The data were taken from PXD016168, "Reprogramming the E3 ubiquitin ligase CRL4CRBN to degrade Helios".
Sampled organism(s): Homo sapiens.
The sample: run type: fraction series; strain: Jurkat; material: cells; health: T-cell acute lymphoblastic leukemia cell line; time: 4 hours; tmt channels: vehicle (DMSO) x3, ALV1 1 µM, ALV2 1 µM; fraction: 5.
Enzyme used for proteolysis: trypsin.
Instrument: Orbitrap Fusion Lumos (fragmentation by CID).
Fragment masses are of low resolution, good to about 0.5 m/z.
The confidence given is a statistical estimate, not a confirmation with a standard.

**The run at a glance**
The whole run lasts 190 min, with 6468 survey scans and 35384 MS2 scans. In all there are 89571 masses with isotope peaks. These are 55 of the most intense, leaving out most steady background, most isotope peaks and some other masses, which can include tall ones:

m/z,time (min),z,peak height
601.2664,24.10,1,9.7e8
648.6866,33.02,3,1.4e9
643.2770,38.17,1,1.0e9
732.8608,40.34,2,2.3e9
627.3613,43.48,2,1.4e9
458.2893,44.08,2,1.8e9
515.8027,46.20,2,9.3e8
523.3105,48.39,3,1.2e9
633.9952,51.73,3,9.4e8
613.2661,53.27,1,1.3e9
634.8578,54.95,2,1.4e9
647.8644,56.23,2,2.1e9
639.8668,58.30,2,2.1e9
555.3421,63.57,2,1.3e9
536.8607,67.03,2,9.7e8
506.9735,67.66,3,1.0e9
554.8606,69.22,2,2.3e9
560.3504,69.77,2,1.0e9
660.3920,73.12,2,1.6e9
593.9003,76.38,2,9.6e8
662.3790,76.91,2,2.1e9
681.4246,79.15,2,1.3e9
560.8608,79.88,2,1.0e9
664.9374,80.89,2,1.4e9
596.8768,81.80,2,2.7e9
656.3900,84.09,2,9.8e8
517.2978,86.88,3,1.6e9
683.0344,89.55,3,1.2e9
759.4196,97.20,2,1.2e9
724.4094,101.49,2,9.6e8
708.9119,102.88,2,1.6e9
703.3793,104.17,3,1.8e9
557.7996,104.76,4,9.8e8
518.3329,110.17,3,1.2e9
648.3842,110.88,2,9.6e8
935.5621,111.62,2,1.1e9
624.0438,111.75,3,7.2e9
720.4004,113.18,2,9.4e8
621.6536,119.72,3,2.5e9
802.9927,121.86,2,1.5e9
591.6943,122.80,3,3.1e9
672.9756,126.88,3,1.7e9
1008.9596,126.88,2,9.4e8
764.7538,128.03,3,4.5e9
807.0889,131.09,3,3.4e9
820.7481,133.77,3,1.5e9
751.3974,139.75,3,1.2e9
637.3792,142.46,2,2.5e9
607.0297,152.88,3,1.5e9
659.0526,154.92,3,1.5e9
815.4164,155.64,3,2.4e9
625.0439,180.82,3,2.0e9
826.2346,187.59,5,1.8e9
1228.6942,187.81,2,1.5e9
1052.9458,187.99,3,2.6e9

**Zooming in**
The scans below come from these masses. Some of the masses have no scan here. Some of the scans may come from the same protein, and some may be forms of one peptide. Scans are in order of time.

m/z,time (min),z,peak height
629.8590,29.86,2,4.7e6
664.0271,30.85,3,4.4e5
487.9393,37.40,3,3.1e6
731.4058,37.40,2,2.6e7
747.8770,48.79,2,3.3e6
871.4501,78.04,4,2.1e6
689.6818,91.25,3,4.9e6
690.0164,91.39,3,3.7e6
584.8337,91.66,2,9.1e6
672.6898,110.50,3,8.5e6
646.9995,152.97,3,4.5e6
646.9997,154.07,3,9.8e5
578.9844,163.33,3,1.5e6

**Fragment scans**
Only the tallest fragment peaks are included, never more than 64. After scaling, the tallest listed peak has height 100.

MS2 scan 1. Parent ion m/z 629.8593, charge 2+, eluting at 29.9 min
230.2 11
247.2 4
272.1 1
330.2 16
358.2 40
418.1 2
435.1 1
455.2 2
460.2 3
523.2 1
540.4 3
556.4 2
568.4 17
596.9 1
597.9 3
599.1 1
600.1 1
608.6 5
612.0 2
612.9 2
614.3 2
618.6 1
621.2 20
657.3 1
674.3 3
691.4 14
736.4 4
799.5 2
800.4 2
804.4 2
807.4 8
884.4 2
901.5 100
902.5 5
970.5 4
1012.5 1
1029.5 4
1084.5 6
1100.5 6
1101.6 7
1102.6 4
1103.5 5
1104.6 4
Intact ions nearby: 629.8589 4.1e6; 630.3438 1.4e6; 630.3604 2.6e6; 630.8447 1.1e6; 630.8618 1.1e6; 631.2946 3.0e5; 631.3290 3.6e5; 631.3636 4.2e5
Possible peptides:
1. (+229.16)-QPIPAAYNR (99%)
Protein: Parafibromin (CDC73, Q6P1J9)
Fragment ions:
230.2 11 ?
247.2 4 ?
272.1 1 ?
330.2 16 a1
358.2 40 b1
418.1 2 ?
435.1 1 ?
455.2 2 b2
460.2 3 ?
523.2 1 ?
540.4 3 a3
556.4 2 ?
568.4 17 b3
596.9 1 ?
597.9 3 ?
599.1 1 ?
600.1 1 ?
608.6 5 ?
612.0 2 ?
612.9 2 ?
614.3 2 ?
618.6 1 ?
621.2 20 ?
657.3 1 ?
674.3 3 y6-NH3
691.4 14 y6
736.4 4 b5
799.5 2 ?
800.4 2 ?
804.4 2 y7
807.4 8 b6
884.4 2 y8-NH3
901.5 100 y8
902.5 5 y8 13C
970.5 4 b7
1012.5 1 ?
1029.5 4 ?
1084.5 6 b8
1100.5 6 ?
1101.6 7 ?
1102.6 4 ?
1103.5 5 ?
1104.6 4 ?

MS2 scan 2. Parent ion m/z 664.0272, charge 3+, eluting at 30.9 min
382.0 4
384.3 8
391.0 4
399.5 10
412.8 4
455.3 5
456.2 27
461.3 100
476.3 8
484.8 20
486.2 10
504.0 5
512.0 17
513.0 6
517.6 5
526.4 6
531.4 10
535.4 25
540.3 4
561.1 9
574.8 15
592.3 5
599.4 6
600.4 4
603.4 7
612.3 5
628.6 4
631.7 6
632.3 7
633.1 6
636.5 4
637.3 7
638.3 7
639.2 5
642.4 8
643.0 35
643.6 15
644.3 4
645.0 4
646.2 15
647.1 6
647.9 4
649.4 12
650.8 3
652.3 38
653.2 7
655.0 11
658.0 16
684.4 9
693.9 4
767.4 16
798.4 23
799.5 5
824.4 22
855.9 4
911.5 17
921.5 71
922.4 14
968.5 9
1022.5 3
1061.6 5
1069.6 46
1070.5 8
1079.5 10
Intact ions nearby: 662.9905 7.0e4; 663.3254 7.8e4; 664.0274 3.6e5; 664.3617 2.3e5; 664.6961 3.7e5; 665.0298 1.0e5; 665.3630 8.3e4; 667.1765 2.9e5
Possible peptides:
1. (+229.16)-PQTQNLGTPGPALSHSR (99%)
Protein: Vinexin (SORBS3, O60504)
Fragment ions:
382.0 4 ?
384.3 8 y7^2
391.0 4 ?
399.5 10 ?
412.8 4 y8^2
455.3 5 b2
456.2 27 b6^2
461.3 100 y9^2
476.3 8 ?
484.8 20 b7^2
486.2 10 y4
504.0 5 ?
512.0 17 y10^2
513.0 6 ?
517.6 5 ?
526.4 6 ?
531.4 10 y11-H2O^2
535.4 25 b8^2
540.3 4 y11^2
561.1 9 ?
574.8 15 b9-H2O^2
592.3 5 ?
599.4 6 y5
600.4 4 ?
603.4 7 ?
612.3 5 b10^2
628.6 4 ?
631.7 6 ?
632.3 7 ?
633.1 6 ?
636.5 4 ?
637.3 7 ?
638.3 7 ?
639.2 5 ?
642.4 8 ?
643.0 35 ?
643.6 15 ?
644.3 4 ?
645.0 4 ?
646.2 15 ?
647.1 6 ?
647.9 4 ?
649.4 12 ?
650.8 3 ?
652.3 38 ?
653.2 7 ?
655.0 11 ?
658.0 16 p-H2O^3
684.4 9 b4
693.9 4 ?
767.4 16 y7
798.4 23 b5
799.5 5 b5 13C
824.4 22 y8
855.9 4 ?
911.5 17 b6
921.5 71 y9
922.4 14 y9 13C
968.5 9 b7
1022.5 3 y10
1061.6 5 y11-H2O
1069.6 46 b8
1070.5 8 b8 13C
1079.5 10 y11

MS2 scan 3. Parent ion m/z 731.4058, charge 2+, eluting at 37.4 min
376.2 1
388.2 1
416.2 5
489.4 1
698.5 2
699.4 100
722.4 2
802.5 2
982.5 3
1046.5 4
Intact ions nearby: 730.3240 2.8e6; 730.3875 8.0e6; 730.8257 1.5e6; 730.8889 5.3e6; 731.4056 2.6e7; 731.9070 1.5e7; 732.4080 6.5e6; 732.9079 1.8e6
Possible peptides:
1. (+229.16)-GEPM(+15.99)PSELK(+229.16) (90%)
Protein: Glyoxylate reductase/hydroxypyruvate reductase (GRHPR, Q9UBQ7)
Fragment ions:
376.2 1 y1
388.2 1 a2
416.2 5 b2
489.4 1 y2
698.5 2 ?
699.4 100 ?
722.4 2 ?
802.5 2 y5
982.5 3 ?
1046.5 4 y7

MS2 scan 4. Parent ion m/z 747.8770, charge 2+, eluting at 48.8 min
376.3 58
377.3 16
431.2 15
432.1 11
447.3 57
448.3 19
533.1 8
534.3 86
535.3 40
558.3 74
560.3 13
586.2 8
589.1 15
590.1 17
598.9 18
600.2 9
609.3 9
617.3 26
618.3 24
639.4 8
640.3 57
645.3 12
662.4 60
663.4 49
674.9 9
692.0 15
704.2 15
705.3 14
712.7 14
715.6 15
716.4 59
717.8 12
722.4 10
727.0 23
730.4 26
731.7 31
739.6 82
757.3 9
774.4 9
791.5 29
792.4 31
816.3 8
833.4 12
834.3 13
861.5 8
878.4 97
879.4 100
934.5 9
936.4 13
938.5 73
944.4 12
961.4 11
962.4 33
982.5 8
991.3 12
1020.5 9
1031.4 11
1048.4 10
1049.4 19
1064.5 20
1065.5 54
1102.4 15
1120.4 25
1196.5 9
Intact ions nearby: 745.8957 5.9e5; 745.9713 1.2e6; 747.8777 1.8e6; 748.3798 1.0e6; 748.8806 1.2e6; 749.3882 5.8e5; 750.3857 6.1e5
Possible peptides:
1. LGEMWSEQSAK(+229.16) (99%)
Protein: High mobility group protein B2 (HMGB2, P26583)
Fragment ions:
376.3 58 y1
377.3 16 y1 13C
431.2 15 b4
432.1 11 ?
447.3 57 y2
448.3 19 y2 13C
533.1 8 ?
534.3 86 y3
535.3 40 y3 13C
558.3 74 ?
560.3 13 ?
586.2 8 ?
589.1 15 ?
590.1 17 ?
598.9 18 ?
600.2 9 ?
609.3 9 ?
617.3 26 b5
618.3 24 ?
639.4 8 ?
640.3 57 ?
645.3 12 y4-NH3
662.4 60 y4
663.4 49 ?
674.9 9 ?
692.0 15 ?
704.2 15 b6
705.3 14 ?
712.7 14 ?
715.6 15 ?
716.4 59 ?
717.8 12 ?
722.4 10 ?
727.0 23 ?
730.4 26 ?
731.7 31 ?
739.6 82 ?
757.3 9 ?
774.4 9 y5-NH3
791.5 29 y5
792.4 31 ?
816.3 8 ?
833.4 12 b7
834.3 13 ?
861.5 8 y6-NH3
878.4 97 y6
879.4 100 ?
934.5 9 ?
936.4 13 ?
938.5 73 ?
944.4 12 b8-NH3
961.4 11 b8
962.4 33 ?
982.5 8 ?
991.3 12 ?
1020.5 9 a9
1031.4 11 b9-NH3
1048.4 10 b9
1049.4 19 ?
1064.5 20 y7
1065.5 54 ?
1102.4 15 b10-NH3
1120.4 25 ?
1196.5 9 ?

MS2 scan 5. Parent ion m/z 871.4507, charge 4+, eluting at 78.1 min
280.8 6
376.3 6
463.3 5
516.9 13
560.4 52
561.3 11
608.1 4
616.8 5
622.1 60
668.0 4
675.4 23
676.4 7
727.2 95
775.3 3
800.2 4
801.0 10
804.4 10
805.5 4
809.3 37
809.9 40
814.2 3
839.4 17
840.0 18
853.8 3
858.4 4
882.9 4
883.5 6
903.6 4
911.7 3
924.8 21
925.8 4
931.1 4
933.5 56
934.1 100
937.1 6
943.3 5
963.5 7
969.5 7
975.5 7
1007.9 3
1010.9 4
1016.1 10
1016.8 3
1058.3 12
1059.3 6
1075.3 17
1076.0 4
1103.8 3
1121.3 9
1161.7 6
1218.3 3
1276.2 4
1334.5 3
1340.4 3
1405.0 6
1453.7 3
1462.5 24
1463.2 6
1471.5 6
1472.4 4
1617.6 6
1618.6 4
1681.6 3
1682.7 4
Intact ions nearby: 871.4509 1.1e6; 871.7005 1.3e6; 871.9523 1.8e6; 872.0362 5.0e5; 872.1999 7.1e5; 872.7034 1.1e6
Possible peptides:
1. (+229.16)-EQSTK(+229.16)PIPLPQSTPGEGDNDEEDPSK(+229.16) (99%)
Protein: Rho guanine nucleotide exchange factor 12 (ARHGEF12, Q9NZN5)
Fragment ions:
280.8 6 y3^2
376.3 6 y1
463.3 5 y2
516.9 13 b5^2
560.4 52 y3
561.3 11 y3 13C
608.1 4 ?
616.8 5 ?
622.1 60 b7^2
668.0 4 y10^2
675.4 23 y4 or b4
676.4 7 ?
727.2 95 b9^2
775.3 3 ?
800.2 4 ?
801.0 10 ?
804.4 10 y5
805.5 4 y5 13C
809.3 37 y13^2
809.9 40 ?
814.2 3 ?
839.4 17 b11^2
840.0 18 ?
853.8 3 ?
858.4 4 ?
882.9 4 ?
883.5 6 ?
903.6 4 y15^2
911.7 3 ?
924.8 21 b13-H2O^2
925.8 4 ?
931.1 4 ?
933.5 56 y6
934.1 100 ?
937.1 6 ?
943.3 5 ?
963.5 7 ?
969.5 7 ?
975.5 7 ?
1007.9 3 ?
1010.9 4 ?
1016.1 10 y17^2
1016.8 3 ?
1058.3 12 ?
1059.3 6 ?
1075.3 17 b16^2
1076.0 4 ?
1103.8 3 b17^2
1121.3 9 y19^2
1161.7 6 ?
1218.3 3 b19^2
1276.2 4 ?
1334.5 3 y10
1340.4 3 ?
1405.0 6 ?
1453.7 3 ?
1462.5 24 b23^2
1463.2 6 ?
1471.5 6 ?
1472.4 4 ?
1617.6 6 y13
1618.6 4 y13 13C
1681.6 3 ?
1682.7 4 ?

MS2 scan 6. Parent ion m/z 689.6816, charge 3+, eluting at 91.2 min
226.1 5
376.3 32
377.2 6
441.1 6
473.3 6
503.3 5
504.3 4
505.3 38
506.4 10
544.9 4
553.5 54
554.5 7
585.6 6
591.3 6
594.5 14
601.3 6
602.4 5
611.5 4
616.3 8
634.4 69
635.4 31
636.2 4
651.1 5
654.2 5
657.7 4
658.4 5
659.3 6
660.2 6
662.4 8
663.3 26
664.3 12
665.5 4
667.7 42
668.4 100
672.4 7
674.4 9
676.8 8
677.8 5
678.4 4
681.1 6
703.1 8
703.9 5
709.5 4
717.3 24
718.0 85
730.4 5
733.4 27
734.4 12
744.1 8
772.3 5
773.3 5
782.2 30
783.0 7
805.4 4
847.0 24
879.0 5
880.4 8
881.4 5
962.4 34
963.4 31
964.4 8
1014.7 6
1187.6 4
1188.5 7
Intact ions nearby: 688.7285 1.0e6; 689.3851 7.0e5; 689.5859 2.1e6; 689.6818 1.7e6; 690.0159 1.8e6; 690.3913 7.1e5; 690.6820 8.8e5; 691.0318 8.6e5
Possible peptides:
1. (+229.16)-C(+57.02)IC(+57.02)PSDPQFVEEK(+229.16) (99%)
Protein: Protein phosphatase 1M (PPM1M, Q96MI6)
Fragment ions:
226.1 5 ?
376.3 32 y1
377.2 6 y1 13C
441.1 6 ?
473.3 6 ?
503.3 5 b2
504.3 4 ?
505.3 38 y2
506.4 10 y2 13C
544.9 4 ?
553.5 54 y7^2
554.5 7 ?
585.6 6 ?
591.3 6 ?
594.5 14 b8^2
601.3 6 ?
602.4 5 ?
611.5 4 ?
616.3 8 y3-H2O
634.4 69 y3
635.4 31 y3 13C
636.2 4 ?
651.1 5 ?
654.2 5 y9^2
657.7 4 ?
658.4 5 ?
659.3 6 ?
660.2 6 ?
662.4 8 ?
663.3 26 b3
664.3 12 b3 13C
665.5 4 ?
667.7 42 b9^2
668.4 100 ?
672.4 7 ?
674.4 9 ?
676.8 8 ?
677.8 5 ?
678.4 4 ?
681.1 6 ?
703.1 8 y10^2
703.9 5 ?
709.5 4 ?
717.3 24 b10^2
718.0 85 ?
730.4 5 ?
733.4 27 y4
734.4 12 y4 13C
744.1 8 ?
772.3 5 ?
773.3 5 ?
782.2 30 b11^2
783.0 7 ?
805.4 4 ?
847.0 24 ?
879.0 5 ?
880.4 8 y5
881.4 5 y5 13C
962.4 34 b6
963.4 31 ?
964.4 8 ?
1014.7 6 ?
1187.6 4 b8
1188.5 7 ?

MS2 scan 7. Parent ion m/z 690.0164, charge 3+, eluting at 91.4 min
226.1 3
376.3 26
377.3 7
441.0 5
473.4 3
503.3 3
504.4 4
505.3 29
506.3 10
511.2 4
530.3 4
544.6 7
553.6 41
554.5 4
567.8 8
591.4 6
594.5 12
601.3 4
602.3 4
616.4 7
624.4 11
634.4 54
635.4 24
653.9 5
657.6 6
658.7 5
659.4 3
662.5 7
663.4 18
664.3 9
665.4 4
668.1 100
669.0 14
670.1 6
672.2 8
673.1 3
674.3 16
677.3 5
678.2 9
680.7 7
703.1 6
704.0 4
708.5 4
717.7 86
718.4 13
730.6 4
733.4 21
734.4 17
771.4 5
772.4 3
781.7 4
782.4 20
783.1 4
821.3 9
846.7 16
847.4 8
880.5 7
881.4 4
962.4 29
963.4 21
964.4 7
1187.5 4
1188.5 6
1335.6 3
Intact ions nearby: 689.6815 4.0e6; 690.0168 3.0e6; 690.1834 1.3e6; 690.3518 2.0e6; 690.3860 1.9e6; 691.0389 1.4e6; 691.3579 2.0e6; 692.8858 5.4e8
Possible peptides:
1. (+229.16)-C(+57.02)IC(+57.02)PSDPQFVEEK(+229.16) picked at isotope +1 (98%)
Protein: Protein phosphatase 1M (PPM1M, Q96MI6)
Fragment ions:
226.1 3 ?
376.3 26 y1
377.3 7 y1 13C
441.0 5 ?
473.4 3 ?
503.3 3 b2
504.4 4 ?
505.3 29 y2
506.3 10 y2 13C
511.2 4 ?
530.3 4 b7^2
544.6 7 ?
553.6 41 y7^2
554.5 4 ?
567.8 8 ?
591.4 6 ?
594.5 12 b8^2
601.3 4 ?
602.3 4 ?
616.4 7 y3-H2O
624.4 11 ?
634.4 54 y3
635.4 24 ?
653.9 5 ?
657.6 6 ?
658.7 5 ?
659.4 3 ?
662.5 7 ?
663.4 18 b3
664.3 9 b3 13C
665.4 4 ?
668.1 100 b9^2
669.0 14 ?
670.1 6 ?
672.2 8 ?
673.1 3 ?
674.3 16 ?
677.3 5 ?
678.2 9 ?
680.7 7 ?
703.1 6 y10^2
704.0 4 ?
708.5 4 b10-H2O^2
717.7 86 b10^2
718.4 13 ?
730.6 4 ?
733.4 21 y4
734.4 17 ?
771.4 5 ?
772.4 3 ?
781.7 4 ?
782.4 20 ?
783.1 4 y11^2
821.3 9 ?
846.7 16 b12^2
847.4 8 b5
880.5 7 y5
881.4 4 y5 13C
962.4 29 b6
963.4 21 b6 13C
964.4 7 ?
1187.5 4 b8
1188.5 6 ?
1335.6 3 ?

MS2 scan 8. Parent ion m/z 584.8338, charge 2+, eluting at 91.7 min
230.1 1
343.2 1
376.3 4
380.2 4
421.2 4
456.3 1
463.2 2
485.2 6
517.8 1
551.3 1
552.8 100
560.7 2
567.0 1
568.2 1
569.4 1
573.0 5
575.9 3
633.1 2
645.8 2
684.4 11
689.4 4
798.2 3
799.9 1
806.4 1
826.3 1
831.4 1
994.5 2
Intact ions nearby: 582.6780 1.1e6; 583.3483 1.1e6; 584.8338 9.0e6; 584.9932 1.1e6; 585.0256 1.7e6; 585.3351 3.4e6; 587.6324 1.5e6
Possible peptides:
1. (+229.16)-LLLDM(+15.99)YR (55%)
2. (+229.16)-IILDM(+15.99)YR (35%)
The I/L forms fit the peaks equally well.
Protein: E3 ubiquitin-protein ligase BRE1A (RNF20, Q5VTR2) (or a close relative)
Fragment ions under the best match:
230.1 1 ?
343.2 1 b1
376.3 4 ?
380.2 4 ?
421.2 4 ?
456.3 1 b2
463.2 2 ?
485.2 6 y3
517.8 1 ?
551.3 1 ?
552.8 100 ?
560.7 2 ?
567.0 1 ?
568.2 1 ?
569.4 1 ?
573.0 5 ?
575.9 3 p-H2O^2
633.1 2 ?
645.8 2 ?
684.4 11 b4
689.4 4 ?
798.2 3 ?
799.9 1 ?
806.4 1 ?
826.3 1 ?
831.4 1 b5
994.5 2 b6

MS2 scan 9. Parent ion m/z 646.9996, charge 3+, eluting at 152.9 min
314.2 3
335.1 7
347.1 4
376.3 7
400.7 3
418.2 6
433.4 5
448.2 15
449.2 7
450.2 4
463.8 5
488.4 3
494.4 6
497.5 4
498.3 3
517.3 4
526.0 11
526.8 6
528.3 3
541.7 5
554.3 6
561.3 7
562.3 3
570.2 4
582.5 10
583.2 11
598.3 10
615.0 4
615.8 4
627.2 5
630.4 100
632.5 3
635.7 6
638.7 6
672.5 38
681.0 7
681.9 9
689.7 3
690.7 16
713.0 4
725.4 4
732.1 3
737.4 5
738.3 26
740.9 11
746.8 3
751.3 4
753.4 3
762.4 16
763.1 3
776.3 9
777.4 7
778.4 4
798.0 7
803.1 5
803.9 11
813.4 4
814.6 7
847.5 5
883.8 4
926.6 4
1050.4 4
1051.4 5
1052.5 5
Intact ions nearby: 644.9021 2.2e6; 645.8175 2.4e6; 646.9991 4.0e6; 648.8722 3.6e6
Possible peptides:
1. (+229.16)-SAM(+15.99)SEIEGIQSLIC(+57.02)R (90%)
Protein: Rho guanine nucleotide exchange factor 18 (ARHGEF18, Q6ZSZ5)
Fragment ions:
314.2 3 ?
335.1 7 y2
347.1 4 ?
376.3 7 ?
400.7 3 ?
418.2 6 ?
433.4 5 ?
448.2 15 y3
449.2 7 ?
450.2 4 ?
463.8 5 ?
488.4 3 ?
494.4 6 ?
497.5 4 ?
498.3 3 ?
517.3 4 ?
526.0 11 b8^2
526.8 6 ?
528.3 3 ?
541.7 5 ?
554.3 6 ?
561.3 7 y4
562.3 3 y4 13C
570.2 4 ?
582.5 10 b9^2
583.2 11 ?
598.3 10 ?
615.0 4 ?
615.8 4 ?
627.2 5 ?
630.4 100 y5-H2O
632.5 3 ?
635.7 6 ?
638.7 6 ?
672.5 38 ?
681.0 7 ?
681.9 9 ?
689.7 3 ?
690.7 16 ?
713.0 4 ?
725.4 4 ?
732.1 3 ?
737.4 5 ?
738.3 26 ?
740.9 11 ?
746.8 3 ?
751.3 4 b5
753.4 3 ?
762.4 16 ?
763.1 3 ?
776.3 9 y6
777.4 7 ?
778.4 4 ?
798.0 7 ?
803.1 5 ?
803.9 11 ?
813.4 4 ?
814.6 7 ?
847.5 5 ?
883.8 4 ?
926.6 4 ?
1050.4 4 b8
1051.4 5 ?
1052.5 5 ?

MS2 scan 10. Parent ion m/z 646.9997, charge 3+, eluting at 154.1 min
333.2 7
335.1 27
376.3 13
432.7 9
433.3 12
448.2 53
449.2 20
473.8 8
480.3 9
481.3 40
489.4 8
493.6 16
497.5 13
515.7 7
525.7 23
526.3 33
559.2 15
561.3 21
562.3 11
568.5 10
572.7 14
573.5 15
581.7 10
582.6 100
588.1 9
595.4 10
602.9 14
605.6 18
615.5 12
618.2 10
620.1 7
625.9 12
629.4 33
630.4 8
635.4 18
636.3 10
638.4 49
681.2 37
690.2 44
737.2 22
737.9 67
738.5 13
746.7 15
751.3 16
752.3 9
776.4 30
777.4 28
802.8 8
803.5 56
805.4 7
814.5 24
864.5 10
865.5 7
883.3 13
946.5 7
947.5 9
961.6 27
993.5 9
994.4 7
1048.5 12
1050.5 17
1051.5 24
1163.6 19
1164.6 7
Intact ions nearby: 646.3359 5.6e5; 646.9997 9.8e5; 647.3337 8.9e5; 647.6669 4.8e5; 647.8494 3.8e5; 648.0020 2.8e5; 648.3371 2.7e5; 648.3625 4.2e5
Same precursor as scan 9. Recurring here: scan 9's b5, b8, b8^2, b9^2, y2, y3, y4 and y6.
Possible peptides:
1. (+229.16)-SAM(+15.99)SEIEGIQSLIC(+57.02)R (99%)
Protein: Rho guanine nucleotide exchange factor 18 (ARHGEF18, Q6ZSZ5)
Fragment ions:
333.2 7 ?
335.1 27 y2
376.3 13 ?
432.7 9 ?
433.3 12 ?
448.2 53 y3
449.2 20 y3 13C
473.8 8 y8^2
480.3 9 ?
481.3 40 ?
489.4 8 ?
493.6 16 ?
497.5 13 b7^2
515.7 7 ?
525.7 23 b8^2
526.3 33 ?
559.2 15 ?
561.3 21 y4
562.3 11 y4 13C
568.5 10 ?
572.7 14 ?
573.5 15 b9-H2O^2
581.7 10 ?
582.6 100 b9^2
588.1 9 ?
595.4 10 ?
602.9 14 ?
605.6 18 ?
615.5 12 ?
618.2 10 ?
620.1 7 ?
625.9 12 ?
629.4 33 ?
630.4 8 ?
635.4 18 ?
636.3 10 ?
638.4 49 ?
681.2 37 ?
690.2 44 b11^2
737.2 22 ?
737.9 67 ?
738.5 13 ?
746.7 15 b12^2
751.3 16 b5
752.3 9 b5 13C
776.4 30 y6
777.4 28 ?
802.8 8 b13^2 or y14-H2O^2
803.5 56 ?
805.4 7 ?
814.5 24 ?
864.5 10 b6
865.5 7 b6 13C
883.3 13 ?
946.5 7 y8
947.5 9 ?
961.6 27 ?
993.5 9 b7
994.4 7 b7 13C
1048.5 12 ?
1050.5 17 b8
1051.5 24 ?
1163.6 19 b9
1164.6 7 b9 13C

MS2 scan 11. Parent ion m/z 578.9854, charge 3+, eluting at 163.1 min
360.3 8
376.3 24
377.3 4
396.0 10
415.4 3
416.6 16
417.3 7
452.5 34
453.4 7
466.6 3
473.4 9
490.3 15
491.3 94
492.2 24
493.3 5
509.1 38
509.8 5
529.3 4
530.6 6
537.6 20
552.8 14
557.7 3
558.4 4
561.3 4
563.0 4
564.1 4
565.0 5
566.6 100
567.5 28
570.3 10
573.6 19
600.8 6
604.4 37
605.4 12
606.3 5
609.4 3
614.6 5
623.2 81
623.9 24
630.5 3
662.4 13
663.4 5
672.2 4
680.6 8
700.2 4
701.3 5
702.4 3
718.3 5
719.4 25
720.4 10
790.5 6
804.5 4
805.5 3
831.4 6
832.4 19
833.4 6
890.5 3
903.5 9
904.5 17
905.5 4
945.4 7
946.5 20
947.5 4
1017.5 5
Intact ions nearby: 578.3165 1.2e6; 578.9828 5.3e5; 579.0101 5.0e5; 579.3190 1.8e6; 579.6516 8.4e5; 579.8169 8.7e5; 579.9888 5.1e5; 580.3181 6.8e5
Possible peptides:
1. (+229.16)-AMEAAQ(+0.98)LADDLK(+229.16) (95%)
Protein: E3 ubiquitin-protein ligase BRE1A (RNF20, Q5VTR2)
Fragment ions:
360.3 8 y4^2
376.3 24 y1
377.3 4 y1 13C
396.0 10 y5^2
415.4 3 ?
416.6 16 b6^2
417.3 7 ?
452.5 34 y6^2
453.4 7 ?
466.6 3 ?
473.4 9 b7^2
490.3 15 ?
491.3 94 ?
492.2 24 ?
493.3 5 ?
509.1 38 b8^2
509.8 5 ?
529.3 4 ?
530.6 6 ?
537.6 20 ?
552.8 14 y8^2
557.7 3 ?
558.4 4 ?
561.3 4 b3
563.0 4 ?
564.1 4 ?
565.0 5 ?
566.6 100 b9^2
567.5 28 ?
570.3 10 ?
573.6 19 ?
600.8 6 ?
604.4 37 y3
605.4 12 y3 13C
606.3 5 ?
609.4 3 ?
614.6 5 ?
623.2 81 ?
623.9 24 b10^2
630.5 3 ?
662.4 13 ?
663.4 5 ?
672.2 4 ?
680.6 8 ?
700.2 4 ?
701.3 5 ?
702.4 3 ?
718.3 5 ?
719.4 25 y4
720.4 10 y4 13C
790.5 6 y5
804.5 4 ?
805.5 3 ?
831.4 6 ?
832.4 19 b6
833.4 6 b6 13C
890.5 3 ?
903.5 9 y6
904.5 17 ?
905.5 4 ?
945.4 7 b7
946.5 20 ?
947.5 4 ?
1017.5 5 ?

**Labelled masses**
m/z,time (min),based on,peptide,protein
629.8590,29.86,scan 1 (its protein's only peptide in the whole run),(+229.16)-QPIPAAYNR,CDC73 (rests on one peptide)
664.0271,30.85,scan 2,(+229.16)-PQTQNLGTPGPALSHSR,SORBS3
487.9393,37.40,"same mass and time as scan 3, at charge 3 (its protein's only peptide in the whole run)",(+229.16)-GEPM(+15.99)PSELK(+229.16),GRHPR (rests on one peptide)
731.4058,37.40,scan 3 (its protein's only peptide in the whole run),(+229.16)-GEPM(+15.99)PSELK(+229.16),GRHPR (rests on one peptide)
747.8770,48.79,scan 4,LGEMWSEQSAK(+229.16),HMGB2
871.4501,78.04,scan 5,(+229.16)-EQSTK(+229.16)PIPLPQSTPGEGDNDEEDPSK(+229.16),ARHGEF12
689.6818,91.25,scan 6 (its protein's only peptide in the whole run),(+229.16)-C(+57.02)IC(+57.02)PSDPQFVEEK(+229.16),PPM1M (rests on one peptide)
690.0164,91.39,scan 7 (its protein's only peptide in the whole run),(+229.16)-C(+57.02)IC(+57.02)PSDPQFVEEK(+229.16) picked at isotope +1,PPM1M (rests on one peptide)
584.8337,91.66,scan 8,(+229.16)-LLLDM(+15.99)YR (I or L uncertain),RNF20 (or a close relative)
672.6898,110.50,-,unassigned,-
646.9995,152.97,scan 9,(+229.16)-SAM(+15.99)SEIEGIQSLIC(+57.02)R,ARHGEF18
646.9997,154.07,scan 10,(+229.16)-SAM(+15.99)SEIEGIQSLIC(+57.02)R,ARHGEF18
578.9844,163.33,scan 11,(+229.16)-AMEAAQ(+0.98)LADDLK(+229.16),RNF20

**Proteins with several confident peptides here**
- Scans 8 and 11: 2 peptides of E3 ubiquitin-protein ligase BRE1A (RNF20, Q5VTR2). These scans cover residues 645-651 and 837-848 of its 975 residues. 1 of the peptides could also come from a close relative.